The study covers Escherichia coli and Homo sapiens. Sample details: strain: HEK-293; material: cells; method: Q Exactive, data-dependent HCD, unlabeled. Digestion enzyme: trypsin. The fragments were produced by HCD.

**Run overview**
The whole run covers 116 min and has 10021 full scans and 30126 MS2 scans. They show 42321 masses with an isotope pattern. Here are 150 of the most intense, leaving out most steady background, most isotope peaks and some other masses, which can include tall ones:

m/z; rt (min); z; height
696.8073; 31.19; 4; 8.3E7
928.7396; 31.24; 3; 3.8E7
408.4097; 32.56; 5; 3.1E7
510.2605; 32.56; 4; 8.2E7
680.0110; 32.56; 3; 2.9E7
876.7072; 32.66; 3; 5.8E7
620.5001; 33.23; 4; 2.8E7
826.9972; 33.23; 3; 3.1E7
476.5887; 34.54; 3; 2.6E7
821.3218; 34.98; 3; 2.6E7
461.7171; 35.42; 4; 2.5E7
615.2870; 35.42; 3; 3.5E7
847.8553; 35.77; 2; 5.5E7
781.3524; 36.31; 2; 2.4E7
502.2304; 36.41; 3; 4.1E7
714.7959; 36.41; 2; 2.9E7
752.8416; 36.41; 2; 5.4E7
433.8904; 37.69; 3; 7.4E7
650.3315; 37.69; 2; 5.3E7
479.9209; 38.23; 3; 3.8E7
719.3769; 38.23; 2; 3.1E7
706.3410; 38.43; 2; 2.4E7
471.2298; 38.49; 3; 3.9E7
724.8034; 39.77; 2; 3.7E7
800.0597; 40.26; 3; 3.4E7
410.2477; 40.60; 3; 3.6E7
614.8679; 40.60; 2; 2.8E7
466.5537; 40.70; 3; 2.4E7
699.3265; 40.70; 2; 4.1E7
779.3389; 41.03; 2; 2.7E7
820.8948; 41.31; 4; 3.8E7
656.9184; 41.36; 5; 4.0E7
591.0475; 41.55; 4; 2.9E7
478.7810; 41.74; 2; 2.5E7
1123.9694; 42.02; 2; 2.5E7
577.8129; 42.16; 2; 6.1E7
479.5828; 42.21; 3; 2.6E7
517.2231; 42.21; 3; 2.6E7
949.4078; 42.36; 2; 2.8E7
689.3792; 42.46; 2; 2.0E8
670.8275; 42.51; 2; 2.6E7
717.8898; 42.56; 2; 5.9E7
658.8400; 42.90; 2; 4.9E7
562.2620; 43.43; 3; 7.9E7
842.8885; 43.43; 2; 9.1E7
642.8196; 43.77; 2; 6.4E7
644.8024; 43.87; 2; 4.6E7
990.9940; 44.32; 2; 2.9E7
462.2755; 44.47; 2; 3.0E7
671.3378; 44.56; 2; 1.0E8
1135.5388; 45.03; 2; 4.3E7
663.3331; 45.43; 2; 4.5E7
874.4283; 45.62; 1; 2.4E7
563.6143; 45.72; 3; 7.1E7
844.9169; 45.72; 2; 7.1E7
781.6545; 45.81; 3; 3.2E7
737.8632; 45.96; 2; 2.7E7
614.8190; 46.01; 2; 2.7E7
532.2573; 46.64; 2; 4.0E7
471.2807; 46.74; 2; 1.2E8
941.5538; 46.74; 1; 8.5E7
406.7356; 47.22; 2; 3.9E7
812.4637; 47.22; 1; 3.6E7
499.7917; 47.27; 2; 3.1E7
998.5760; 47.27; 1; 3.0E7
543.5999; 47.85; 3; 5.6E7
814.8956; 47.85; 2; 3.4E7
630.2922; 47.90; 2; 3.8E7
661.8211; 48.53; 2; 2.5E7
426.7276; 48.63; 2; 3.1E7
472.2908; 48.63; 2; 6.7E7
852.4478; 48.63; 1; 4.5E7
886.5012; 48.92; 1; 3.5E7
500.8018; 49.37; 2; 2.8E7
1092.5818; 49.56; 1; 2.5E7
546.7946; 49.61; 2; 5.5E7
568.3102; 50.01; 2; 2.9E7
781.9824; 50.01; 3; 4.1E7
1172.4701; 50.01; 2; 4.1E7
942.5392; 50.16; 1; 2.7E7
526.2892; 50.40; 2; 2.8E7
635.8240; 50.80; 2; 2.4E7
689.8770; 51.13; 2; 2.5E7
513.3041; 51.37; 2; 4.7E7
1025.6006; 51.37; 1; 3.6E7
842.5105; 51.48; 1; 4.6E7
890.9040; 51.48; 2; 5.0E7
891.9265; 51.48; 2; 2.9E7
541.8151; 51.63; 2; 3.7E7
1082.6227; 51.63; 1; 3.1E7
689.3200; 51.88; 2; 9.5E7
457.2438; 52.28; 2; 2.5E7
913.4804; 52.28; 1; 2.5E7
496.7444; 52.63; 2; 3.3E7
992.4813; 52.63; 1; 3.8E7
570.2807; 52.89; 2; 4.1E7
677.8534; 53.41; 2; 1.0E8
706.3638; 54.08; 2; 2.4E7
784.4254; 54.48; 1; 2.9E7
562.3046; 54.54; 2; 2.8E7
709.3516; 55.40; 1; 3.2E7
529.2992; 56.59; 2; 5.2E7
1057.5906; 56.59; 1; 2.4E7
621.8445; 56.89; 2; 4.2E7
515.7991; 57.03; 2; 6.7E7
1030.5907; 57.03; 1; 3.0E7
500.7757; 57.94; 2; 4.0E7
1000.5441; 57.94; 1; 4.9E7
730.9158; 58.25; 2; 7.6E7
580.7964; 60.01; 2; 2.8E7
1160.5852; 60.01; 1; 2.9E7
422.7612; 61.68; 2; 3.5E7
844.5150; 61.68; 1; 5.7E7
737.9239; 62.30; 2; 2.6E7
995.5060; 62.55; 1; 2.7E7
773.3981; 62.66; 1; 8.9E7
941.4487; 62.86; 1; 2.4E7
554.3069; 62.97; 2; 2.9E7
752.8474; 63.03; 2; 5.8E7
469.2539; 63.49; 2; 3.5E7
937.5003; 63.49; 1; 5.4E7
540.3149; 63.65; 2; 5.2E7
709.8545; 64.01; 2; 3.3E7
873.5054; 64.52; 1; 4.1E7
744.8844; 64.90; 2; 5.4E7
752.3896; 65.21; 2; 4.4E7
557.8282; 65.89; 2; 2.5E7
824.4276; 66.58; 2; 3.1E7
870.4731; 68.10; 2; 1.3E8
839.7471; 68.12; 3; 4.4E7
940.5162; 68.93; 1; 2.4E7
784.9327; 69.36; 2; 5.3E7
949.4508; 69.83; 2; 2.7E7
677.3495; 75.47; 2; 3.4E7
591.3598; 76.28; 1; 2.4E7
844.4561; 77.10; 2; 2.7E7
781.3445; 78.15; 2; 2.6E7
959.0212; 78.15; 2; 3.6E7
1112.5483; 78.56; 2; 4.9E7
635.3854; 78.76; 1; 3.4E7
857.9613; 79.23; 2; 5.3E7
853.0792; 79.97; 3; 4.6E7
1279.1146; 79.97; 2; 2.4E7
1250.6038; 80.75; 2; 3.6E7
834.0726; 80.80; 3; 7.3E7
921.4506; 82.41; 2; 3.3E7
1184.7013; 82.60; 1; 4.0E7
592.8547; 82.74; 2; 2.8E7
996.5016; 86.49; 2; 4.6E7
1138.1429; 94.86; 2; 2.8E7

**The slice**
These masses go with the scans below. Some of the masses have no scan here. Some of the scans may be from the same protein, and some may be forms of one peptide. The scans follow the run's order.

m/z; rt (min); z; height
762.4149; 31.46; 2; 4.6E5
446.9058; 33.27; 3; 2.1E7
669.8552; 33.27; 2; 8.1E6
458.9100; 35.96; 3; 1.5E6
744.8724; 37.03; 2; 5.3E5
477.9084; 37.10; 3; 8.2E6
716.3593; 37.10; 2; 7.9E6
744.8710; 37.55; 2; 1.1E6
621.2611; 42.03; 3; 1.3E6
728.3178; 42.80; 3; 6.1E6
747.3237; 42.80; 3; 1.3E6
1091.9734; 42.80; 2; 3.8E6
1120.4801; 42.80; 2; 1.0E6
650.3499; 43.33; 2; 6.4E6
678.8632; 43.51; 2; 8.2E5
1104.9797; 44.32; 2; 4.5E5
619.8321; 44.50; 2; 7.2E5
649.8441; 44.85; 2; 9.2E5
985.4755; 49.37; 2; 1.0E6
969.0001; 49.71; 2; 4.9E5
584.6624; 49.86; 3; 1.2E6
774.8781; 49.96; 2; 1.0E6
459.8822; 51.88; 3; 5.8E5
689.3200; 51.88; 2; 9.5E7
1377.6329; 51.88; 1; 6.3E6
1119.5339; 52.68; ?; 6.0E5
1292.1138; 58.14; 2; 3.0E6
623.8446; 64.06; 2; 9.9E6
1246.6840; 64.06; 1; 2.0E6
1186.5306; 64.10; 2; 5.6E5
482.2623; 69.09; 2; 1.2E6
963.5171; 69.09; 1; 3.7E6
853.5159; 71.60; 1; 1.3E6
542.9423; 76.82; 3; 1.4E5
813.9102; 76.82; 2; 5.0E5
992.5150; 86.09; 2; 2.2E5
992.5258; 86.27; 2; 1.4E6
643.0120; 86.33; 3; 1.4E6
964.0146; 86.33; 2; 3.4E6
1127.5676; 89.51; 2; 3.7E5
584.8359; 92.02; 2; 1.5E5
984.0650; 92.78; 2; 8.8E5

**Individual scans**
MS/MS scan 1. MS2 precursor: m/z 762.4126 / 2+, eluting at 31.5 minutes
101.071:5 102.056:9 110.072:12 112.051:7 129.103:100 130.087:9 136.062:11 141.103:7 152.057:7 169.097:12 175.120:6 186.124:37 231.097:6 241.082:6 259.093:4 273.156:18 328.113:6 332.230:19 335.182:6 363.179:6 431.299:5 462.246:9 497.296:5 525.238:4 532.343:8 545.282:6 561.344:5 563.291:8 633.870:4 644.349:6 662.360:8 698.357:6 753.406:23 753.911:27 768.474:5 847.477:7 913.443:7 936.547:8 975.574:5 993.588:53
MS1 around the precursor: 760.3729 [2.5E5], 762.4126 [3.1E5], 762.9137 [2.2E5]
Ranked matches:
1. EESGKPGAHVTVK[Carbamidomethyl]K (confidence 75%)
Source protein: Heterogeneous nuclear ribonucleoproteins A2/B1 (HNRNPA2B1, P22626, Homo sapiens), if the peptide is right
Fragment ions: 102.056 is a1, 110.072 is immonium H, 129.103 is y1-H2O, 130.087 is y1-NH3, 186.124 is internal GK, 231.097 is a2, 241.082 is b2-H2O, 259.093 is b2, 273.156 is internal SGK, 328.113 is b3-H2O, 332.230 is y2, 363.179 is internal PGAH, 431.299 is y3, 462.246 is internal PGAHV, 497.296 is y9^2, 532.343 is y4, 561.344 is y10^2, 563.291 is internal PGAHVT, 753.406 is parent-H2O^2, 753.911 is parent-H2O^2 M+1, 768.474 is y6, 975.574 is y9-H2O, 993.588 is y9

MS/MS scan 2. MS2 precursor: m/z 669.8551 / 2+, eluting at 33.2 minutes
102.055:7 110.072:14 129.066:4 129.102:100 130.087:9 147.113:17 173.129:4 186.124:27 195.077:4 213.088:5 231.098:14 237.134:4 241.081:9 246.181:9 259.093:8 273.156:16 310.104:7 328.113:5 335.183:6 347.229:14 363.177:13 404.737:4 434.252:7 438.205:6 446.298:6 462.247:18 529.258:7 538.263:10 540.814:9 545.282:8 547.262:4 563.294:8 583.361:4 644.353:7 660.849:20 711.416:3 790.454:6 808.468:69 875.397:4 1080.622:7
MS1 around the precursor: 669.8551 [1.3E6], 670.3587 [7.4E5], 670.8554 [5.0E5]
Ranked matches:
1. EESGKPGAHVTVK (confidence 99%)
Source protein: Heterogeneous nuclear ribonucleoproteins A2/B1 (HNRNPA2B1, P22626, Homo sapiens)
Fragment ions: 102.055 is a1, 110.072 is immonium H, 129.066 is internal GA, 129.102 is y1-H2O, 130.087 is y1-NH3, 147.113 is y1, 186.124 is internal GK, 231.098 is a2, 237.134 is internal HV, 241.081 is b2-H2O, 246.181 is y2, 259.093 is b2, 273.156 is internal SGK, 328.113 is b3-H2O, 347.229 is y3, 363.177 is internal PGAH, 404.737 is y8^2, 438.205 is b9-H2O^2, 446.298 is y4, 462.247 is internal PGAHV, 538.263 is b11-H2O^2, 540.814 is y11^2, 547.262 is b11^2, 563.294 is internal PGAHVT, 583.361 is y5, 660.849 is parent-H2O^2, 711.416 is y7, 790.454 is y8-H2O, 808.468 is y8, 875.397 is b9-H2O, 1080.622 is y11

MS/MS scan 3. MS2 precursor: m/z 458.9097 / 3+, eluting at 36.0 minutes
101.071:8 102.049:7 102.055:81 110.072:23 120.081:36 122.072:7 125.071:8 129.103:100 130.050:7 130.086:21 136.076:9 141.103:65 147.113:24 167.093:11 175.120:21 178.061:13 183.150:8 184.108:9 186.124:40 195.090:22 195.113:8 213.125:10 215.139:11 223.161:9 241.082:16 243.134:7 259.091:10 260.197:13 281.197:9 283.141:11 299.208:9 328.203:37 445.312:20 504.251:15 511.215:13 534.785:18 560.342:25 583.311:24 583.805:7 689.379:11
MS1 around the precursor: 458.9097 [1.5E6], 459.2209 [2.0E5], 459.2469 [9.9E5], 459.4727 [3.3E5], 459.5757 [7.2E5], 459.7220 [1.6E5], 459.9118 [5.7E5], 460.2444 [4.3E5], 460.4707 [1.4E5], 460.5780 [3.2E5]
Ranked matches:
1. [Carbamidomethyl]-KLEEEEDGKLK (confidence 40%)
2. K[Carbamidomethyl]LEEEEDGKLK (confidence 35%)
Source protein: DNA topoisomerase 1 (TOP1, P11387, Homo sapiens), if the peptide is right
Fragment ions (best match): 102.055 is immonium E, 129.103 is y1-H2O, 130.086 is y1-NH3, 141.103 is b2-H2O^2, 147.113 is y1, 186.124 is b1, 223.161 is y4^2, 260.197 is y2, 281.197 is b2-H2O, 299.208 is b2, 445.312 is y4, 560.342 is y5, 689.379 is y6

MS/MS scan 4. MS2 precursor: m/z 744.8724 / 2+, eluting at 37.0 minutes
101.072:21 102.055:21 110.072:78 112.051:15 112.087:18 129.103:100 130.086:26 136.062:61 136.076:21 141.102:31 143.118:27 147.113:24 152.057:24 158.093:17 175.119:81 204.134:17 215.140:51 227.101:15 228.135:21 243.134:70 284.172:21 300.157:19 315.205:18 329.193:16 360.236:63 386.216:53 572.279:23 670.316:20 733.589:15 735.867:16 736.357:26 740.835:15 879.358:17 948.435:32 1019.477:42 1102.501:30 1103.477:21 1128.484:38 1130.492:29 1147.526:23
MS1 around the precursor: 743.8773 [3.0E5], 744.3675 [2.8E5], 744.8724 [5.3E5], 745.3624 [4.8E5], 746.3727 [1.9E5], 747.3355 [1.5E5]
Ranked matches:
1. LEVQATDREE[Carbamidomethyl]NK (confidence 15%)
2. LEVQATDRE[Carbamidomethyl]ENK (confidence 15%)
3. LEVQATD[Carbamidomethyl]REENK (confidence 10%)
Source protein: DNA topoisomerase 1 (TOP1, P11387, Homo sapiens), if the peptide is right
Fragment ions (best match): 101.072 is immonium Q, 102.055 is immonium E, 112.087 is immonium R-NH3, 129.103 is y1-H2O, 130.086 is y1-NH3, 147.113 is y1, 215.140 is a2, 243.134 is b2, 735.867 is parent-H2O^2, 736.357 is parent-NH3^2, 948.435 is y7, 1019.477 is y8, 1147.526 is y9

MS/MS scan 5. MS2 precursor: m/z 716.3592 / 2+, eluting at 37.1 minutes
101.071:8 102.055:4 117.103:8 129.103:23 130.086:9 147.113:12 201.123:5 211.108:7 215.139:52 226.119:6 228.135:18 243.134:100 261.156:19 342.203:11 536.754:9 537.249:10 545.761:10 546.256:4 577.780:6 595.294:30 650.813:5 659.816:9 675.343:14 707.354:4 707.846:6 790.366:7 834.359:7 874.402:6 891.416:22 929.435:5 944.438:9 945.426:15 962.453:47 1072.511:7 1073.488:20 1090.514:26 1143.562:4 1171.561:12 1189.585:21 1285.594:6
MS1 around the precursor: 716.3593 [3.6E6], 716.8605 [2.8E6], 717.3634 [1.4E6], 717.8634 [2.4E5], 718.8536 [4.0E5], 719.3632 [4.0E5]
Ranked matches:
1. LEVQATDREENK (confidence 99%)
Source protein: DNA topoisomerase 1 (TOP1, P11387, Homo sapiens)
Fragment ions: 101.071 is immonium Q, 102.055 is immonium E, 129.103 is y1-H2O, 130.086 is y1-NH3, 147.113 is y1, 215.139 is a2, 228.135 is internal VQ, 243.134 is b2, 261.156 is y2, 342.203 is b3, 536.754 is y9-H2O^2, 537.249 is y9-NH3^2, 545.761 is y9^2, 595.294 is y10^2, 650.813 is y11-H2O^2, 659.816 is y11^2, 675.343 is y5, 707.354 is parent-H2O^2, 707.846 is parent-NH3^2, 790.366 is y6, 891.416 is y7, 944.438 is y8-H2O, 945.426 is y8-NH3, 962.453 is y8, 1072.511 is y9-H2O, 1073.488 is y9-NH3, 1090.514 is y9, 1143.562 is a10, 1171.561 is b10, 1189.585 is y10, 1285.594 is b11

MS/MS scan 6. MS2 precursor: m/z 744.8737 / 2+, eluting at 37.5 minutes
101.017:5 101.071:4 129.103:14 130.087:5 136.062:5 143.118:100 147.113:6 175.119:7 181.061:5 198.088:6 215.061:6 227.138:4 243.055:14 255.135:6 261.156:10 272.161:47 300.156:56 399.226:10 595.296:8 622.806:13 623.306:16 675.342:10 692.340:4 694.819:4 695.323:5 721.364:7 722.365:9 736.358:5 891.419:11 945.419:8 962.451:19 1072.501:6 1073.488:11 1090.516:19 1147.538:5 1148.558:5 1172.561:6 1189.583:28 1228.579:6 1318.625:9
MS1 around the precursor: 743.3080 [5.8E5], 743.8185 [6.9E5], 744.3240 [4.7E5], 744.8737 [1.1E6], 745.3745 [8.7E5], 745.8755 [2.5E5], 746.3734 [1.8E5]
Relative to scan 5, this peptide measures about 57.03 Da heavier. The peaks in common include scan 5's y1, y2, y5, y7, y8, y9, y10 and y10^2. Shifted by that mass: that scan's b2 to 300.156, b3 to 399.226, b10 to 1228.579.
Ranked matches:
1. [Carbamidomethyl]-LEVQATDREENK (confidence 75%)
Source protein: DNA topoisomerase 1 (TOP1, P11387, Homo sapiens), if the peptide is right
Fragment ions: 101.071 is immonium Q, 129.103 is y1-H2O, 130.087 is y1-NH3, 143.118 is a1, 147.113 is y1, 261.156 is y2, 272.161 is a2, 300.156 is b2, 399.226 is b3, 595.296 is y10^2, 675.342 is y5, 736.358 is parent-NH3^2, 891.419 is y7, 962.451 is y8, 1072.501 is y9-H2O, 1073.488 is y9-NH3, 1090.516 is y9, 1172.561 is y10-NH3, 1189.583 is y10, 1228.579 is b10, 1318.625 is y11

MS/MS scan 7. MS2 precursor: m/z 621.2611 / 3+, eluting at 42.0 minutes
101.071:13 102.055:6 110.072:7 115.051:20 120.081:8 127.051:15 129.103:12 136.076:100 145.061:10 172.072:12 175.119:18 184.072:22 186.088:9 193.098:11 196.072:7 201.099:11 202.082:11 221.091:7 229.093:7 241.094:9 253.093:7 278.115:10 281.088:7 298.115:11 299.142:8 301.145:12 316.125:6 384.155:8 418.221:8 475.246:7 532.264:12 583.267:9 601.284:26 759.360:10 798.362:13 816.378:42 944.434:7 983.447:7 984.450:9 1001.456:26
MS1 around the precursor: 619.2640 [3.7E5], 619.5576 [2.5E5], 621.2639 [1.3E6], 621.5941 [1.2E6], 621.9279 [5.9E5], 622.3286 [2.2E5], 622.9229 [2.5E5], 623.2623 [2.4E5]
Ranked matches: unassigned

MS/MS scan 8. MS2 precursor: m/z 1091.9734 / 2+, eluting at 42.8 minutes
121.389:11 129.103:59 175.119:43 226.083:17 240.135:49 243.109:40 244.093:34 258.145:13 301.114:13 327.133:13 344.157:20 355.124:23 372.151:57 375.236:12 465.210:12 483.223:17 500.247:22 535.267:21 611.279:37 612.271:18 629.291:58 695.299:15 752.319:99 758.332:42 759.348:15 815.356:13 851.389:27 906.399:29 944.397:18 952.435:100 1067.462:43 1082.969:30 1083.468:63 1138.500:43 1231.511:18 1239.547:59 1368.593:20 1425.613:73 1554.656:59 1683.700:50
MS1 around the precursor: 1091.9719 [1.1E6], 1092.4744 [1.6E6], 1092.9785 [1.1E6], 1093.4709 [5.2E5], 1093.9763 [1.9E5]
Ranked matches:
1. AGNEKEEGETADTVGC[Carbamidomethyl]C[Carbamidomethyl]SLR (confidence 99%)
Source protein: DNA topoisomerase 1 (TOP1, P11387, Homo sapiens)
Fragment ions: 175.119 is y1, 226.083 is b3-NH3, 240.135 is internal EK-H2O, 243.109 is b3, 244.093 is internal NE, 258.145 is internal EK, 301.114 is internal GNE, 344.157 is a4, 355.124 is b4-NH3, 372.151 is b4, 375.236 is y3, 483.223 is b5-NH3, 500.247 is b5, 535.267 is y4, 611.279 is b6-H2O, 629.291 is b6, 695.299 is y5, 752.319 is y6, 758.332 is b7, 815.356 is b8, 851.389 is y7, 906.399 is y16^2, 944.397 is b9, 952.435 is y8, 1067.462 is y9, 1082.969 is parent-H2O^2, 1083.468 is parent-NH3^2, 1138.500 is y10, 1231.511 is b12, 1239.547 is y11, 1368.593 is y12, 1425.613 is y13, 1554.656 is y14, 1683.700 is y15

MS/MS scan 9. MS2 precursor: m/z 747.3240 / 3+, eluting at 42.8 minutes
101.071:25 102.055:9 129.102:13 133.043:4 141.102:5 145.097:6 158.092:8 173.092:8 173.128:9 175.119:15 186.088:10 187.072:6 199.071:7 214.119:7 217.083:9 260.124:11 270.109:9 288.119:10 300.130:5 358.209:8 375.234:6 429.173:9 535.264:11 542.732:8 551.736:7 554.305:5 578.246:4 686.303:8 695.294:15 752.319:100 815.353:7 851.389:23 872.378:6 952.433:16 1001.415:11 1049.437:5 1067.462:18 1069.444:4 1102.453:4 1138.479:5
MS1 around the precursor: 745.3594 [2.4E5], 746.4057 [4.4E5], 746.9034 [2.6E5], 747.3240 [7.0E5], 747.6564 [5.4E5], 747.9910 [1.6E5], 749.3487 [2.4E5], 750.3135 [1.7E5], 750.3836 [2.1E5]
Compared with scan 8, the neutral mass is about 57.02 Da heavier. The peaks in common include that scan's y1, y3, y4, y5, y6, y7, y8 and y9. Shifted by that mass: that scan's b3 to 300.130, b4 to 429.173, b6 to 686.303, b7 to 815.353, b8 to 872.378.
Ranked matches:
1. [Carbamidomethyl]-AGNEKEEGETADTVGC[Carbamidomethyl]C[Carbamidomethyl]SLR (confidence 70%)
Source protein: DNA topoisomerase 1 (TOP1, P11387, Homo sapiens), if the peptide is right
Fragment ions: 101.071 is a1, 102.055 is immonium E, 133.043 is immonium C(cam), 145.097 is internal TA-CO, 158.092 is a2, 173.092 is internal TA, 175.119 is y1, 186.088 is b2, 187.072 is internal EG, 199.071 is internal DT-H2O, 217.083 is internal DT, 270.109 is internal GET-H2O, 288.119 is internal GET, 300.130 is b3, 358.209 is y3-NH3, 375.234 is y3, 429.173 is b4, 535.264 is y4, 542.732 is b10-H2O^2, 551.736 is b10^2, 578.246 is b11-H2O^2, 686.303 is b6, 695.294 is y5, 752.319 is y6, 815.353 is b7, 851.389 is y7, 872.378 is b8, 952.433 is y8, 1001.415 is b9, 1049.437 is y9-H2O, 1067.462 is y9, 1102.453 is b10

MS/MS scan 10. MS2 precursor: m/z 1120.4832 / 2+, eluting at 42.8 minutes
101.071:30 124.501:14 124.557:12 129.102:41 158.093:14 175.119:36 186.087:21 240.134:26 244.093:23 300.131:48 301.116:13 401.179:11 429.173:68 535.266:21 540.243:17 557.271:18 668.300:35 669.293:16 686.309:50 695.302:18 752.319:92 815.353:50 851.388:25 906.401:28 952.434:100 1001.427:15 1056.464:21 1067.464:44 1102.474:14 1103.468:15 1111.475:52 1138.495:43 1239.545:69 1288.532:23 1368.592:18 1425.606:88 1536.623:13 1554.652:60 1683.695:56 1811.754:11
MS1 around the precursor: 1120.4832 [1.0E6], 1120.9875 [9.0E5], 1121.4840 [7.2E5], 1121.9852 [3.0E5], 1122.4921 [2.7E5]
Relative to scan 8, the neutral mass is about 57.02 Da heavier. Shared peaks include that scan's y9, y10, y11, y12, y13, y14, y15 and y16^2. Shifted by that mass: scan 8's b3 to 300.131, b4 to 429.173, b5 to 557.271, b6 to 686.309, b7 to 815.353.
Ranked matches:
1. [Carbamidomethyl]-AGNEKEEGETADTVGC[Carbamidomethyl]C[Carbamidomethyl]SLR (confidence 75%)
Source protein: DNA topoisomerase 1 (TOP1, P11387, Homo sapiens), if the peptide is right
Fragment ions: 101.071 is a1, 158.093 is a2, 175.119 is y1, 186.087 is b2, 244.093 is internal NE, 300.131 is b3, 301.116 is internal GNE, 401.179 is a4, 429.173 is b4, 535.266 is y4, 540.243 is b5-NH3, 557.271 is b5, 668.300 is b6-H2O, 686.309 is b6, 695.302 is y5, 752.319 is y6, 815.353 is b7, 851.388 is y7, 906.401 is y16^2, 952.434 is y8, 1001.427 is b9, 1067.464 is y9, 1102.474 is b10, 1103.468 is b10 M+1, 1111.475 is parent-H2O^2, 1138.495 is y10, 1239.545 is y11, 1288.532 is b12, 1368.592 is y12, 1425.606 is y13, 1554.652 is y14, 1683.695 is y15

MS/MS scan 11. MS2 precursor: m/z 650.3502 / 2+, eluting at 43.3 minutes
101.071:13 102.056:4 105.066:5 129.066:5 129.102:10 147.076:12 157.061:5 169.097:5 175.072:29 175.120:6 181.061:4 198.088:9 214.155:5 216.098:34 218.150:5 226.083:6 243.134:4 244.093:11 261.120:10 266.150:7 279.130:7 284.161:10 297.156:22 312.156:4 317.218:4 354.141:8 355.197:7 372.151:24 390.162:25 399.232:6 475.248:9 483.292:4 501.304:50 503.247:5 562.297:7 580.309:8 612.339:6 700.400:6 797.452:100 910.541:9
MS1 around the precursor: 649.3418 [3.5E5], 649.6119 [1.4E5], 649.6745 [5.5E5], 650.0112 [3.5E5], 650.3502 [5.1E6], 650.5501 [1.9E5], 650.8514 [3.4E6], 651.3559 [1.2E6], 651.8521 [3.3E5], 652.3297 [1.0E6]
Ranked matches:
1. SSSQIPAQPSVAK (confidence 99%)
Source protein: Protein PRRC2C (PRRC2C, Q9Y520, Homo sapiens)
Fragment ions: 101.071 is immonium Q, 129.102 is y1-H2O, 147.076 is a2, 157.061 is b2-H2O, 169.097 is internal PA, 175.072 is b2, 198.088 is internal SQ-H2O, 216.098 is internal SQ, 218.150 is y2, 244.093 is b3-H2O, 266.150 is internal PSV-H2O, 284.161 is internal PSV, 297.156 is internal PAQ, 317.218 is y3, 355.197 is internal PSVA, 372.151 is b4-H2O, 390.162 is b4, 399.232 is y8^2, 475.248 is a5, 483.292 is y5-H2O, 501.304 is y5, 503.247 is b5, 580.309 is internal PAQPSV, 612.339 is y6-NH3, 700.400 is y7, 797.452 is y8, 910.541 is y9

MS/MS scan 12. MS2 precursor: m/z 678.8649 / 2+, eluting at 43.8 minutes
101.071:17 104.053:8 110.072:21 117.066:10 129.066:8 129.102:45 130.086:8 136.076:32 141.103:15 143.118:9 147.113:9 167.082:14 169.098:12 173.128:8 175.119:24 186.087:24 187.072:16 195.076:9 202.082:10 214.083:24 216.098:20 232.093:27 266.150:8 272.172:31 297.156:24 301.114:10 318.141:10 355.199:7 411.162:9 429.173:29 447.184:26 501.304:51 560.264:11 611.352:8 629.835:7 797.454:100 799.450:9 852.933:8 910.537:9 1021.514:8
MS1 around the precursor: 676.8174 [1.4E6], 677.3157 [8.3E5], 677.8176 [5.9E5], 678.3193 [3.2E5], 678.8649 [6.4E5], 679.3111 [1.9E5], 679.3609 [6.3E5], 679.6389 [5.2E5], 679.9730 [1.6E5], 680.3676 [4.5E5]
Ranked matches:
1. [Carbamidomethyl]-SSSQIPAQPSVAK (confidence 40%)
Source protein: Protein PRRC2C (PRRC2C, Q9Y520, Homo sapiens), if the peptide is right
Fragment ions: 101.071 is immonium Q, 117.066 is a1, 129.102 is y1-H2O, 130.086 is y1-NH3, 141.103 is internal PA-CO, 147.113 is y1, 169.098 is internal PA, 214.083 is b2-H2O, 216.098 is internal SQ, 232.093 is b2, 297.156 is internal PAQ, 301.114 is b3-H2O, 355.199 is internal PSVA, 429.173 is b4-H2O, 447.184 is b4, 501.304 is y5, 560.264 is b5, 611.352 is y6-H2O, 797.454 is y8, 910.537 is y9

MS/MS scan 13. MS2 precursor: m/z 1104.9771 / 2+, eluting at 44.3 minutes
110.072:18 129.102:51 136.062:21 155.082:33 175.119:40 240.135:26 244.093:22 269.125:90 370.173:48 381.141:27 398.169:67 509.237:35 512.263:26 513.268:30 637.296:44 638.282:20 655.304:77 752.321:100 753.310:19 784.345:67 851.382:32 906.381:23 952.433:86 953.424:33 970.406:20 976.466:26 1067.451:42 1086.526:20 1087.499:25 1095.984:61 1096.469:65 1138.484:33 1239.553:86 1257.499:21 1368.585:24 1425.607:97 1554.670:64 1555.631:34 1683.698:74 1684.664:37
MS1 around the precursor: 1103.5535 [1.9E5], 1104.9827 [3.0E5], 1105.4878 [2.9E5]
Against scan 8, this peptide measures about 26.01 Da heavier. Recurring here: that scan's y9, y10, y11, y12, y13, y14, y15 and y16^2. Moved by the same mass: that scan's b4 to 398.169, b6 to 655.304, b7 to 784.345, b9 to 970.406, b12 to 1257.499.
Ranked matches:
1. [Delta:H(2)C(2)]-AGNEKEEGETADTVGC[Carbamidomethyl]C[Carbamidomethyl]SLR (confidence 90%)
Source protein: DNA topoisomerase 1 (TOP1, P11387, Homo sapiens)
Fragment ions: 155.082 is b2, 175.119 is y1, 244.093 is internal NE, 269.125 is b3, 370.173 is a4, 381.141 is b4-NH3, 398.169 is b4, 509.237 is b5-NH3, 637.296 is b6-H2O, 638.282 is b6-NH3, 655.304 is b6, 752.321 is y6, 784.345 is b7, 851.382 is y7, 906.381 is y16^2, 952.433 is y8, 970.406 is b9, 1067.451 is y9, 1095.984 is parent-H2O^2, 1096.469 is parent-NH3^2, 1138.484 is y10, 1239.553 is y11, 1257.499 is b12, 1368.585 is y12, 1425.607 is y13, 1554.670 is y14, 1683.698 is y15

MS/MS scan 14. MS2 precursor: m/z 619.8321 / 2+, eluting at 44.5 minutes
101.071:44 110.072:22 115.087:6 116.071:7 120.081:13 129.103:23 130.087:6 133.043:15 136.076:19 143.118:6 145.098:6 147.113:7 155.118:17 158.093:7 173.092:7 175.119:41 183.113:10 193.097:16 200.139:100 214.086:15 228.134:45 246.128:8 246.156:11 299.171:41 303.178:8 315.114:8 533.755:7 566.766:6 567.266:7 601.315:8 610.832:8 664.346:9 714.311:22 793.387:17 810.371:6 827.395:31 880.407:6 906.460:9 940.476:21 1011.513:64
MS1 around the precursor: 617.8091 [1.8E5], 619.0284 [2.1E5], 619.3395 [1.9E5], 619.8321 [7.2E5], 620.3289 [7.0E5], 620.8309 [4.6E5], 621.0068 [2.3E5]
Ranked matches:
1. [Carbamidomethyl]-AVAILC[Carbamidomethyl]NHQR (confidence 70%)
Source protein: DNA topoisomerase 1 (TOP1, P11387, Homo sapiens), if the peptide is right
Fragment ions: 101.071 is a1, 110.072 is immonium H, 133.043 is immonium C(cam), 158.093 is y1-NH3, 175.119 is y1, 200.139 is a2, 228.134 is b2, 299.171 is b3, 303.178 is y2, 714.311 is y5, 810.371 is y6-NH3, 827.395 is y6, 940.476 is y7, 1011.513 is y8

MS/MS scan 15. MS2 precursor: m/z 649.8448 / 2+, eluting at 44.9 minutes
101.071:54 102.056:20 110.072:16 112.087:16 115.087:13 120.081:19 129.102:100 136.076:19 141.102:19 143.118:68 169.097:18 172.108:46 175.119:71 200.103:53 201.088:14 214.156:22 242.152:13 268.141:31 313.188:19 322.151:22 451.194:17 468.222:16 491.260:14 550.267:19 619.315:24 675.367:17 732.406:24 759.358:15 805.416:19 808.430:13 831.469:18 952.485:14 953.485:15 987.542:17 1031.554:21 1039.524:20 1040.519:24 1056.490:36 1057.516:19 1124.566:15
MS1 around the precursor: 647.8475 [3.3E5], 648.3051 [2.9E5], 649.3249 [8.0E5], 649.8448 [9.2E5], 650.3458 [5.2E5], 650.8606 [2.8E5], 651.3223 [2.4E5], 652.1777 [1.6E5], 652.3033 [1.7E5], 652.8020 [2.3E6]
Ranked matches:
1. [Gln->pyro-Glu]-QRAEVLQSTQR (confidence 99%)
Source protein: Protein PRRC2C (PRRC2C, Q9Y520, Homo sapiens)
Fragment ions: 101.071 is immonium Q, 102.056 is immonium E, 112.087 is immonium R-NH3, 175.119 is y1, 268.141 is b2, 322.151 is b3-NH3, 451.194 is b4-NH3, 468.222 is b4, 491.260 is y4, 550.267 is b5-NH3, 619.315 is y5, 732.406 is y6, 808.430 is b7, 831.469 is y7, 1031.554 is y9, 1124.566 is b10

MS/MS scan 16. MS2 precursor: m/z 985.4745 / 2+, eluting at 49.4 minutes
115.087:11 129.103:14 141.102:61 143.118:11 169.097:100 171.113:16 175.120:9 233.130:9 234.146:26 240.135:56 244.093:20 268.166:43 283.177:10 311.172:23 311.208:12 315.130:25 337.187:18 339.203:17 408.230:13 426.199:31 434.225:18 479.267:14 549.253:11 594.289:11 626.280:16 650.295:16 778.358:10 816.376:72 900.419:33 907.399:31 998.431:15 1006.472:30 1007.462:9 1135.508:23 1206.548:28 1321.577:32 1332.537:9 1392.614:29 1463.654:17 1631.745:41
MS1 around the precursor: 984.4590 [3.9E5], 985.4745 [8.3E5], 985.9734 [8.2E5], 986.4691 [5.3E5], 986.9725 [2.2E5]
Ranked matches:
1. VAPAPAAADAEVEQTDAESK (confidence 99%)
Source protein: A-kinase anchor protein 8 (AKAP8, O43823, Homo sapiens)
Fragment ions: 129.103 is y1-H2O, 141.102 is internal AP-CO, 143.118 is a2, 169.097 is internal AP, 171.113 is b2, 234.146 is y2, 240.135 is internal APA, 268.166 is b3, 311.172 is internal APAA, 311.208 is a4, 337.187 is internal APAP, 339.203 is b4, 426.199 is internal PAAAD, 434.225 is y4, 549.253 is y5, 650.295 is y6, 778.358 is y7, 816.376 is y16^2, 900.419 is y18^2, 907.399 is y8, 1006.472 is y9, 1135.508 is y10, 1206.548 is y11, 1321.577 is y12, 1392.614 is y13, 1463.654 is y14, 1631.745 is y16

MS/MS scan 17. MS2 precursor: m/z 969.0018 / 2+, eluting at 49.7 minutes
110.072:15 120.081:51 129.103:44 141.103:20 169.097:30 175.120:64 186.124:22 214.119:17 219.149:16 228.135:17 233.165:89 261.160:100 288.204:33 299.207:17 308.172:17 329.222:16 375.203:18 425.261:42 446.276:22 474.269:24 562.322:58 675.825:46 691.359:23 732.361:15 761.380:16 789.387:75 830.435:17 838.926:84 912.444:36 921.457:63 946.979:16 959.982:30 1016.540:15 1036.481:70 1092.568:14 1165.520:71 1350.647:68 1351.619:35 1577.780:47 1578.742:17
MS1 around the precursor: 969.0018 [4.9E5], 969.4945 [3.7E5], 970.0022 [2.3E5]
Ranked matches:
1. IFVGGIK[Carbamidomethyl]EDTEEHHLR (confidence 35%)
2. LFVGGIK[Carbamidomethyl]EDTEEHHLR (confidence 35%)
Source protein: Heterogeneous nuclear ribonucleoproteins A2/B1 (HNRNPA2B1, P22626, Homo sapiens) (or a close relative), if the peptide is right
Fragment ions (best match): 110.072 is immonium H, 120.081 is immonium F, 175.120 is y1, 214.119 is internal VGG, 228.135 is internal GGI, 233.165 is a2, 261.160 is b2, 288.204 is y2, 299.207 is internal IK[Carbamidomethyl], 425.261 is y3, 446.276 is a5, 474.269 is b5, 562.322 is y4, 675.825 is y10^2, 691.359 is y5, 732.361 is y11^2, 789.387 is y13^2, 838.926 is y14^2, 912.444 is y15^2, 921.457 is y7, 959.982 is parent-H2O^2, 1016.540 is b9, 1036.481 is y8, 1165.520 is y9, 1350.647 is y10, 1577.780 is y13

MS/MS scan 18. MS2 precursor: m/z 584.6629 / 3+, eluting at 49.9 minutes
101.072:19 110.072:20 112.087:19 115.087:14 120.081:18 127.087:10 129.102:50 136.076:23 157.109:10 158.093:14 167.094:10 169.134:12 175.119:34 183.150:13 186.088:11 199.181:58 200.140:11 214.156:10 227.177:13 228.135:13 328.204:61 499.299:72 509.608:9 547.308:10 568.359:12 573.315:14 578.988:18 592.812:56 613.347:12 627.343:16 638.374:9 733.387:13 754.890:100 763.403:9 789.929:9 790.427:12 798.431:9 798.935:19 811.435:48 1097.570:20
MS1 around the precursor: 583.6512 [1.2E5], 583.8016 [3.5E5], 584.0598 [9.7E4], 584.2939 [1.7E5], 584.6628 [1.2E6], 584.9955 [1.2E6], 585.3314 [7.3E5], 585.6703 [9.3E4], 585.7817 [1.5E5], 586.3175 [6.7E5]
Ranked matches:
1. LLGQRPGPYDRPIGGR (confidence 90%)
Source protein: Heterogeneous nuclear ribonucleoprotein H3 (HNRNPH3, P31942, Homo sapiens)
Fragment ions: 101.072 is immonium Q, 112.087 is immonium R-NH3, 136.076 is immonium Y, 157.109 is y1-H2O, 158.093 is y1-NH3, 175.119 is y1, 186.088 is internal GQ, 199.181 is a2, 227.177 is b2, 228.135 is internal IGG, 328.204 is y6^2, 499.299 is y5, 568.359 is b5, 578.988 is parent-NH3^3, 592.812 is y11^2, 627.343 is b11^2, 638.374 is y6-NH3, 754.890 is y14-NH3^2, 763.403 is y14^2, 811.435 is y15-NH3^2, 1097.570 is b10

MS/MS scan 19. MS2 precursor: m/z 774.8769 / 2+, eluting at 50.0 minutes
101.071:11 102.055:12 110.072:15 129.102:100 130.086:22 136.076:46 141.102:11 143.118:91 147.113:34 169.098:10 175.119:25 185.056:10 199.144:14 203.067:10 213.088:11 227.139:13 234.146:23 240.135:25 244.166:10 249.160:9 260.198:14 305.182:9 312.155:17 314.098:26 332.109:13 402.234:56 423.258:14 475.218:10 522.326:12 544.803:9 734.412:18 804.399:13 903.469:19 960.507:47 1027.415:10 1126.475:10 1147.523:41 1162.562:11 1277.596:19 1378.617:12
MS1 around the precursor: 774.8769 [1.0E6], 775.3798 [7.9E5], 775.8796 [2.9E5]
Ranked matches:
1. [Carbamidomethyl]-LTDC[Carbamidomethyl]VVMRDPASK (confidence 70%)
Source protein: Heterogeneous nuclear ribonucleoproteins A2/B1 (HNRNPA2B1, P22626, Homo sapiens), if the peptide is right
Fragment ions: 129.102 is y1-H2O, 130.086 is y1-NH3, 143.118 is a1, 147.113 is y1, 234.146 is y2, 244.166 is a2, 305.182 is y3, 402.234 is y4, 804.399 is y7, 903.469 is y8, 1147.523 is b9, 1162.562 is y10, 1277.596 is y11

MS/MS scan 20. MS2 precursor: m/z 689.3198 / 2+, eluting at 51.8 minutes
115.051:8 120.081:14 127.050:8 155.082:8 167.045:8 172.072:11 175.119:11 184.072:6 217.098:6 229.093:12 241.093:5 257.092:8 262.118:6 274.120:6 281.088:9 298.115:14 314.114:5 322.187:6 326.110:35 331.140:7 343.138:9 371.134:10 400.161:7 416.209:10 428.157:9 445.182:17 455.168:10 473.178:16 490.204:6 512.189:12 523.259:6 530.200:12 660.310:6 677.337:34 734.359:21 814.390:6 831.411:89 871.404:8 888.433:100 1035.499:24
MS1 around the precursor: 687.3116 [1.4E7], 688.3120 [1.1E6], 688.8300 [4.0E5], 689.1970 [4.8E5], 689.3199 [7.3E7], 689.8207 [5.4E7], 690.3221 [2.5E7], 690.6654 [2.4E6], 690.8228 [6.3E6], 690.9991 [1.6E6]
Ranked matches:
1. GGGGNFGPGPGSNFR (confidence 99%)
Source protein: Heterogeneous nuclear ribonucleoproteins A2/B1 (HNRNPA2B1, P22626, Homo sapiens)
Fragment ions: 115.051 is b2, 120.081 is immonium F, 155.082 is internal GP, 172.072 is b3, 175.119 is y1, 229.093 is b4, 262.118 is internal NF, 322.187 is y2, 326.110 is b5-NH3, 343.138 is b5, 416.209 is y8^2, 473.178 is b6-NH3, 490.204 is b6, 523.259 is y4, 530.200 is b7-NH3, 660.310 is y6-NH3, 677.337 is y6, 734.359 is y7, 814.390 is y8-NH3, 831.411 is y8, 871.404 is y9-NH3, 888.433 is y9, 1035.499 is y10

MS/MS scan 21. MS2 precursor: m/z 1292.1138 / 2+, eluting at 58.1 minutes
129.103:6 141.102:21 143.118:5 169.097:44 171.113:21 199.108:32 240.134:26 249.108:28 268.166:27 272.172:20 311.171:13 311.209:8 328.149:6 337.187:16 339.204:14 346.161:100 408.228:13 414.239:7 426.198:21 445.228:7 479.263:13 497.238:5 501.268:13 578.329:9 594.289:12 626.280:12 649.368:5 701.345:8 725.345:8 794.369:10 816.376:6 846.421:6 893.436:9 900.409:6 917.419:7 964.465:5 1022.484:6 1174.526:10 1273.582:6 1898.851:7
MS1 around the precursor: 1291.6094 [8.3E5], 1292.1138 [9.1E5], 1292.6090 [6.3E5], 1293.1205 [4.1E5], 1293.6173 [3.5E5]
Ranked matches:
1. VAPAPAAADAEVEQTDAESKDAVPTE with an M+1 precursor (confidence 90%)
Source protein: A-kinase anchor protein 8 (AKAP8, O43823, Homo sapiens)
Fragment ions: 143.118 is a2, 171.113 is b2, 240.134 is internal APA, 249.108 is y2, 268.166 is b3, 311.171 is internal APAA, 311.209 is a4, 328.149 is y3-H2O, 337.187 is internal APAP, 339.204 is b4, 346.161 is y3, 426.198 is internal PAAAD, 445.228 is y4, 479.263 is internal PAPAAA, 497.238 is internal PAAADA, 578.329 is b7, 649.368 is b8, 846.421 is y8

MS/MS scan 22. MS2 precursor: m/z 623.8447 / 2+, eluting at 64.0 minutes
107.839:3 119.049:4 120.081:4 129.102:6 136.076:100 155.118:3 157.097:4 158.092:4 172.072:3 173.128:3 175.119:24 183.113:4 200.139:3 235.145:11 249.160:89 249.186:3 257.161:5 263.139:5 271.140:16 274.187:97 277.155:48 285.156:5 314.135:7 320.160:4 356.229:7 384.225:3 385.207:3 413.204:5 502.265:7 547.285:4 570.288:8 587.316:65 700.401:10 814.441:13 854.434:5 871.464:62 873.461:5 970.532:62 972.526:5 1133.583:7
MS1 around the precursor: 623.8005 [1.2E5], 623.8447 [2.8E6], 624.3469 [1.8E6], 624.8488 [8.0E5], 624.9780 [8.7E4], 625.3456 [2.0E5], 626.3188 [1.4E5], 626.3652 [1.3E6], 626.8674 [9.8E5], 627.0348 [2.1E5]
Ranked matches:
1. IYVGNLPTDVR (confidence 99%)
Source protein: Serine/arginine-rich splicing factor 9 (SRSF9, Q13242, Homo sapiens)
Fragment ions: 129.102 is internal VG-CO, 136.076 is immonium Y, 157.097 is internal VG, 158.092 is y1-NH3, 172.072 is internal GN, 175.119 is y1, 235.145 is internal YV-CO, 249.160 is a2, 257.161 is y2-NH3, 263.139 is internal YV, 271.140 is internal VGN, 274.187 is y2, 277.155 is b2, 285.156 is y5-H2O^2, 314.135 is internal PTD, 320.160 is internal YVG, 384.225 is internal VGNL, 413.204 is internal PTDV, 547.285 is b5, 570.288 is y5-NH3, 587.316 is y5, 700.401 is y6, 814.441 is y7, 854.434 is y8-NH3, 871.464 is y8, 970.532 is y9

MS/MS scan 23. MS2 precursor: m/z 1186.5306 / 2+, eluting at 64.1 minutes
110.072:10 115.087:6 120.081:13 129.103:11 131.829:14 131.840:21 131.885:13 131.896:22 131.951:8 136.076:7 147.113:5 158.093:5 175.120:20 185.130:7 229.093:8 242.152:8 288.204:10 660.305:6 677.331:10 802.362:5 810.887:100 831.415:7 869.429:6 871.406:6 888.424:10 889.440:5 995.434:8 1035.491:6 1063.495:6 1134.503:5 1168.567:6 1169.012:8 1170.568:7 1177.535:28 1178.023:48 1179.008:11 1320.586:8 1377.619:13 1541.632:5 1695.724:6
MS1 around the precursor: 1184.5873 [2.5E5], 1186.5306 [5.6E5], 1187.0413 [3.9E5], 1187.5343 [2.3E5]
Against scan 20, the neutral mass is about 994.42 Da heavier. Shared peaks include scan 20's y1, y6, y8, y9 and y10.
Ranked matches:
1. GGNFGFGDSRGGGGNFGPGPGSNFR (confidence 90%)
Source protein: Heterogeneous nuclear ribonucleoproteins A2/B1 (HNRNPA2B1, P22626, Homo sapiens)
Fragment ions: 120.081 is immonium F, 158.093 is y1-NH3, 175.120 is y1, 229.093 is b3, 660.305 is y6-NH3, 677.331 is y6, 802.362 is y17-NH3^2, 810.887 is y17^2, 831.415 is y8, 871.406 is y9-NH3, 888.424 is y9, 995.434 is b10, 1035.491 is y10, 1063.495 is y22-H2O^2, 1177.535 is parent-H2O^2, 1178.023 is parent-NH3^2, 1320.586 is y14, 1377.619 is y15, 1541.632 is b17, 1695.724 is b19

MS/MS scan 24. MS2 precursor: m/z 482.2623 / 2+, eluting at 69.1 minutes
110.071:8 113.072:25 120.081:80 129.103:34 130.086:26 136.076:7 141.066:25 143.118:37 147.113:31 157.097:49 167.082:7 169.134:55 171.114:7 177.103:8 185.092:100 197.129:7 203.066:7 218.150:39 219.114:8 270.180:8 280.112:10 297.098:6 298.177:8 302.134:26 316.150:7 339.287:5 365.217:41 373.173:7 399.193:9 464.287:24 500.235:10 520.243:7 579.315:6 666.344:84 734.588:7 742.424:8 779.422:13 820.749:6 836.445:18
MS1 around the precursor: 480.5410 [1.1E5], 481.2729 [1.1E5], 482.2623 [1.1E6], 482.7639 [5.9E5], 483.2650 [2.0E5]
Ranked matches:
1. SPLKEFDK (confidence 85%)
Source protein: Membrane protein MLC1 (MLC1, Q15049, Homo sapiens)
Fragment ions: 120.081 is immonium F, 129.103 is y1-H2O, 130.086 is y1-NH3, 147.113 is y1, 157.097 is a2, 167.082 is b2-H2O, 185.092 is b2, 270.180 is a3, 298.177 is b3, 520.243 is y4-H2O, 666.344 is y5

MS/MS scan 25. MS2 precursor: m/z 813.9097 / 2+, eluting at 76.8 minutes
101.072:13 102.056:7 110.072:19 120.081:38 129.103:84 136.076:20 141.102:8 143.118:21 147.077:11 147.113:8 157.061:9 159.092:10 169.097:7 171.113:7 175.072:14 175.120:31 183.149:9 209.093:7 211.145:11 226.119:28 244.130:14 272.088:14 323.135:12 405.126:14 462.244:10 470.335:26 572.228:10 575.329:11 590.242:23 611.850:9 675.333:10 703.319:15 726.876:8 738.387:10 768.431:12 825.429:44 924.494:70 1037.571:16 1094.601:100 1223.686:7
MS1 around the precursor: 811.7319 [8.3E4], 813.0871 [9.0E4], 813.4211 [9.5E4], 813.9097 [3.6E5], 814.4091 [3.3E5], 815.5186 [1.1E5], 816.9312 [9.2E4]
Ranked matches:
1. SSDDKGIVSYLWTR (confidence 99%)
Source protein: Dyslexia-associated protein KIAA0319-like protein (KIAA0319L, Q8IZA0, Homo sapiens)
Fragment ions: 136.076 is immonium Y, 143.118 is internal GI-CO, 147.077 is a2, 157.061 is b2-H2O, 159.092 is immonium W, 171.113 is internal GI, 175.072 is b2, 175.120 is y1, 244.130 is internal DK, 272.088 is b3-H2O, 405.126 is b4, 462.244 is y3, 572.228 is b6-H2O, 575.329 is y4, 590.242 is b6, 611.850 is y10^2, 675.333 is a7, 703.319 is b7, 726.876 is y12^2, 738.387 is y5, 825.429 is y6, 924.494 is y7, 1037.571 is y8, 1094.601 is y9

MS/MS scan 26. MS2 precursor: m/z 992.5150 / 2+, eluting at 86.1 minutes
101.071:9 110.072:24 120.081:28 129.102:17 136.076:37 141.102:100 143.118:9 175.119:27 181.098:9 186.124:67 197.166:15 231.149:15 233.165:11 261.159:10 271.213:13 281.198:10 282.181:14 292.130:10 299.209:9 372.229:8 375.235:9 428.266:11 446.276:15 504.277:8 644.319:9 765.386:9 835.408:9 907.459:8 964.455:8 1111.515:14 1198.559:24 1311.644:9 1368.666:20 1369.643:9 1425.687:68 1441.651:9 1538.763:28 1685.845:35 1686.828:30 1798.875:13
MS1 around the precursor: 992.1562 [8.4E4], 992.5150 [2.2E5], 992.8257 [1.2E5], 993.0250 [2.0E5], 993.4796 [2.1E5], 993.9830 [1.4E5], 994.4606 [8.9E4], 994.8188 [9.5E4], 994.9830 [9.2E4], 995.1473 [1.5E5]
Ranked matches:
1. [Carbamidomethyl]-KLFIGGLSFETTEESLR (confidence 70%)
2. K[Carbamidomethyl]LFIGGLSFETTEESLR (confidence 20%)
Source protein: Heterogeneous nuclear ribonucleoproteins A2/B1 (HNRNPA2B1, P22626, Homo sapiens)
Fragment ions (best match): 120.081 is immonium F, 175.119 is y1, 186.124 is b1, 233.165 is internal LF-CO, 261.159 is internal LF, 271.213 is a2, 281.198 is b2-H2O, 282.181 is b2-NH3, 299.209 is b2, 375.235 is y3, 428.266 is b3-H2O, 446.276 is b3, 504.277 is y4, 964.455 is y8, 1198.559 is y10, 1311.644 is y11, 1368.666 is y12, 1425.687 is y13, 1538.763 is y14, 1685.845 is y15

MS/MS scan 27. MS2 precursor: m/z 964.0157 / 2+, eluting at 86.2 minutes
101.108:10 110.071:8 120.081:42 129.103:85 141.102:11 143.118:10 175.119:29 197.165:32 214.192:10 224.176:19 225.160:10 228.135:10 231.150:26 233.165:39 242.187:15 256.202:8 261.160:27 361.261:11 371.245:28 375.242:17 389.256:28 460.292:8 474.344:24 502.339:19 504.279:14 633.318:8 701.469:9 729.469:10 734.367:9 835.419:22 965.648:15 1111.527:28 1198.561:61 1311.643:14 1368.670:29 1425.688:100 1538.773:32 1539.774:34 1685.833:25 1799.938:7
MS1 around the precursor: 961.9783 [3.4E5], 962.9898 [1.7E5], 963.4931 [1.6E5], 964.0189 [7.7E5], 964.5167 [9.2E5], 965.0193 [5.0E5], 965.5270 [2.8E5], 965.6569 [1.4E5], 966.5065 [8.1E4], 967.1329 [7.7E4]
Ranked matches:
1. KLFIGGLSFETTEESLR (confidence 99%)
Source protein: Heterogeneous nuclear ribonucleoproteins A2/B1 (HNRNPA2B1, P22626, Homo sapiens)
Fragment ions: 101.108 is a1, 120.081 is immonium F, 175.119 is y1, 214.192 is a2, 224.176 is b2-H2O, 225.160 is b2-NH3, 228.135 is internal IGG, 233.165 is internal LF-CO, 242.187 is b2, 261.160 is internal LF, 361.261 is a3, 371.245 is b3-H2O, 389.256 is b3, 474.344 is a4, 502.339 is b4, 504.279 is y4, 633.318 is y5, 701.469 is a7, 729.469 is b7, 734.367 is y6, 835.419 is y7, 1111.527 is y9, 1198.561 is y10, 1311.643 is y11, 1368.670 is y12, 1425.688 is y13, 1538.773 is y14, 1539.774 is y14 M+1, 1685.833 is y15

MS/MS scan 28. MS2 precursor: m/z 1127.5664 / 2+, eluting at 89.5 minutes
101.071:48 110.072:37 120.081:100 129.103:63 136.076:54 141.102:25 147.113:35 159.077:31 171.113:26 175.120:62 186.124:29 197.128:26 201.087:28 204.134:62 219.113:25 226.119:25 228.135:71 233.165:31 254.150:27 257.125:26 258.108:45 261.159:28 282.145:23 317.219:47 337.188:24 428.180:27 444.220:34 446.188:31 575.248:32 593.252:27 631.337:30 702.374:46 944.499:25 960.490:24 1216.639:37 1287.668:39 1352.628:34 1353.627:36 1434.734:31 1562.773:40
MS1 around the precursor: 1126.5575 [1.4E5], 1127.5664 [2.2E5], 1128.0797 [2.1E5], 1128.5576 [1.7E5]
Ranked matches:
1. STGEAFVQFASK[Carbamidomethyl]EIAENALGK (confidence 70%)
Source protein: Heterogeneous nuclear ribonucleoprotein H3 (HNRNPH3, P31942, Homo sapiens), if the peptide is right
Fragment ions: 101.071 is immonium Q, 120.081 is immonium F, 129.103 is y1-H2O, 147.113 is y1, 186.124 is y2-H2O, 204.134 is y2, 258.108 is internal GEA, 317.219 is y3, 428.180 is b5-H2O, 446.188 is b5, 575.248 is b6-H2O, 593.252 is b6, 631.337 is y6, 702.374 is y7, 944.499 is y9, 1216.639 is y11, 1287.668 is y12, 1434.734 is y13

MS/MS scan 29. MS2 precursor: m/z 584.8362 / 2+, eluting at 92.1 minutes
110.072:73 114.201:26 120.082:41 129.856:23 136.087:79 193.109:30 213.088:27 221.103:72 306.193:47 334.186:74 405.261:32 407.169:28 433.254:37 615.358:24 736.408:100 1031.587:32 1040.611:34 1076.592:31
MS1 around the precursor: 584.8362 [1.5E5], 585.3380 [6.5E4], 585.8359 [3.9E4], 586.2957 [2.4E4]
Ranked matches: not identified

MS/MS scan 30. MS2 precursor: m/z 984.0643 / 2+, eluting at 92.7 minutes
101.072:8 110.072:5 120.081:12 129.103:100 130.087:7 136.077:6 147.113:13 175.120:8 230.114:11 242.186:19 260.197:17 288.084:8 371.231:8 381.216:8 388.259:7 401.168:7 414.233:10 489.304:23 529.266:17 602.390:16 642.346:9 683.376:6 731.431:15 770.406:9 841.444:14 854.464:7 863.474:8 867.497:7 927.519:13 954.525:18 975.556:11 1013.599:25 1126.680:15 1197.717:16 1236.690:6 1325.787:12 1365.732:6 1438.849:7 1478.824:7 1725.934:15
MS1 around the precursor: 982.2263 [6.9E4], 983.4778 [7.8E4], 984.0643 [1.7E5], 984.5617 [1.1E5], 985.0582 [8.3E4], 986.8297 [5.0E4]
Ranked matches: not identified

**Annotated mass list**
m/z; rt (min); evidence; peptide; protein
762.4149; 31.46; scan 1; EESGKPGAHVTVK[Carbamidomethyl]K (uncertain); HNRNPA2B1, if the peptide is right
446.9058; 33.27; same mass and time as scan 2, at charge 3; EESGKPGAHVTVK; HNRNPA2B1
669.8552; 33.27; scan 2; EESGKPGAHVTVK; HNRNPA2B1
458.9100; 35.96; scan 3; [Carbamidomethyl]-KLEEEEDGKLK (only a guess); TOP1, if the peptide is right
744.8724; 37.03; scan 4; LEVQATDREE[Carbamidomethyl]NK (only a guess); TOP1, if the peptide is right
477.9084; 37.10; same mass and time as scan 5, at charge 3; LEVQATDREENK; TOP1
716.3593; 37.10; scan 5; LEVQATDREENK; TOP1
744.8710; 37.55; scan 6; [Carbamidomethyl]-LEVQATDREENK (uncertain); TOP1, if the peptide is right
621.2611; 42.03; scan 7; no label; -
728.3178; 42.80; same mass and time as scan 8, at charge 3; AGNEKEEGETADTVGC[Carbamidomethyl]C[Carbamidomethyl]SLR; TOP1
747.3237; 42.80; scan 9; [Carbamidomethyl]-AGNEKEEGETADTVGC[Carbamidomethyl]C[Carbamidomethyl]SLR (uncertain); TOP1, if the peptide is right
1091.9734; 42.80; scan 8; AGNEKEEGETADTVGC[Carbamidomethyl]C[Carbamidomethyl]SLR; TOP1
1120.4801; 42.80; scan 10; [Carbamidomethyl]-AGNEKEEGETADTVGC[Carbamidomethyl]C[Carbamidomethyl]SLR (uncertain); TOP1, if the peptide is right
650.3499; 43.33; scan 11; SSSQIPAQPSVAK; PRRC2C
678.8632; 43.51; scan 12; [Carbamidomethyl]-SSSQIPAQPSVAK (only a guess); PRRC2C, if the peptide is right
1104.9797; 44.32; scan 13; [Delta:H(2)C(2)]-AGNEKEEGETADTVGC[Carbamidomethyl]C[Carbamidomethyl]SLR; TOP1
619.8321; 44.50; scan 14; [Carbamidomethyl]-AVAILC[Carbamidomethyl]NHQR (uncertain); TOP1, if the peptide is right
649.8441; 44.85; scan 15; [Gln->pyro-Glu]-QRAEVLQSTQR; PRRC2C
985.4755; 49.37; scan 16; VAPAPAAADAEVEQTDAESK; AKAP8
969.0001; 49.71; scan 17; IFVGGIK[Carbamidomethyl]EDTEEHHLR (only a guess); HNRNPA2B1 (or a close relative), if the peptide is right
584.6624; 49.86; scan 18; LLGQRPGPYDRPIGGR; HNRNPH3
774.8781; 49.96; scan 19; [Carbamidomethyl]-LTDC[Carbamidomethyl]VVMRDPASK (uncertain); HNRNPA2B1, if the peptide is right
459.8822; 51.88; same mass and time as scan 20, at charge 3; GGGGNFGPGPGSNFR; HNRNPA2B1
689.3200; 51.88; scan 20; GGGGNFGPGPGSNFR; HNRNPA2B1
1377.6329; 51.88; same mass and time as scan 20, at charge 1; GGGGNFGPGPGSNFR; HNRNPA2B1
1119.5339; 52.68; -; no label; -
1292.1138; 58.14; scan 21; VAPAPAAADAEVEQTDAESKDAVPTE with an M+1 precursor; AKAP8
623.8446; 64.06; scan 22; IYVGNLPTDVR; SRSF9
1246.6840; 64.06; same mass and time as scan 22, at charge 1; IYVGNLPTDVR; SRSF9
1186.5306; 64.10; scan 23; GGNFGFGDSRGGGGNFGPGPGSNFR; HNRNPA2B1
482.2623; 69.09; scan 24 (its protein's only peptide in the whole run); SPLKEFDK; MLC1 (rests on one peptide)
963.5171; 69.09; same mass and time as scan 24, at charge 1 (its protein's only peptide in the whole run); SPLKEFDK; MLC1 (rests on one peptide)
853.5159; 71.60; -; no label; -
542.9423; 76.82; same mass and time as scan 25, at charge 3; SSDDKGIVSYLWTR; KIAA0319L
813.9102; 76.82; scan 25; SSDDKGIVSYLWTR; KIAA0319L
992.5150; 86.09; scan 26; [Carbamidomethyl]-KLFIGGLSFETTEESLR (site uncertain); HNRNPA2B1
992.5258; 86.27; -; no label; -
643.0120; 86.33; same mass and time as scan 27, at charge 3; KLFIGGLSFETTEESLR; HNRNPA2B1
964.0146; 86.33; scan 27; KLFIGGLSFETTEESLR; HNRNPA2B1
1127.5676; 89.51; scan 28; STGEAFVQFASK[Carbamidomethyl]EIAENALGK (uncertain); HNRNPH3, if the peptide is right
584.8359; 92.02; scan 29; no label; -
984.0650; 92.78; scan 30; no label; -

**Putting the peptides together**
- Scans 2, 20, 23, 26 and 27: 4 peptides of Heterogeneous nuclear ribonucleoproteins A2/B1 (HNRNPA2B1, P22626, Homo sapiens). These scans cover residues 22-38, 100-112 and 204-228 of its 353 residues. Scans 1, 17 and 19 may belong here too.
- Scans 5, 8 and 13: 2 peptides of DNA topoisomerase 1 (TOP1, P11387, Homo sapiens). These scans cover residues 489-508 and 701-712 of its 765 residues. Scans 3, 4, 6, 9, 10 and 14 may belong here too.
- Scans 11 and 15: 2 peptides of Protein PRRC2C (PRRC2C, Q9Y520, Homo sapiens). These scans cover residues 375-387 and 2813-2823 of its 2896 residues. Scan 12 may belong here too.
- Scans 16 and 21: 2 peptides of A-kinase anchor protein 8 (AKAP8, O43823, Homo sapiens). These scans cover residues 667-692 of its 692 residues.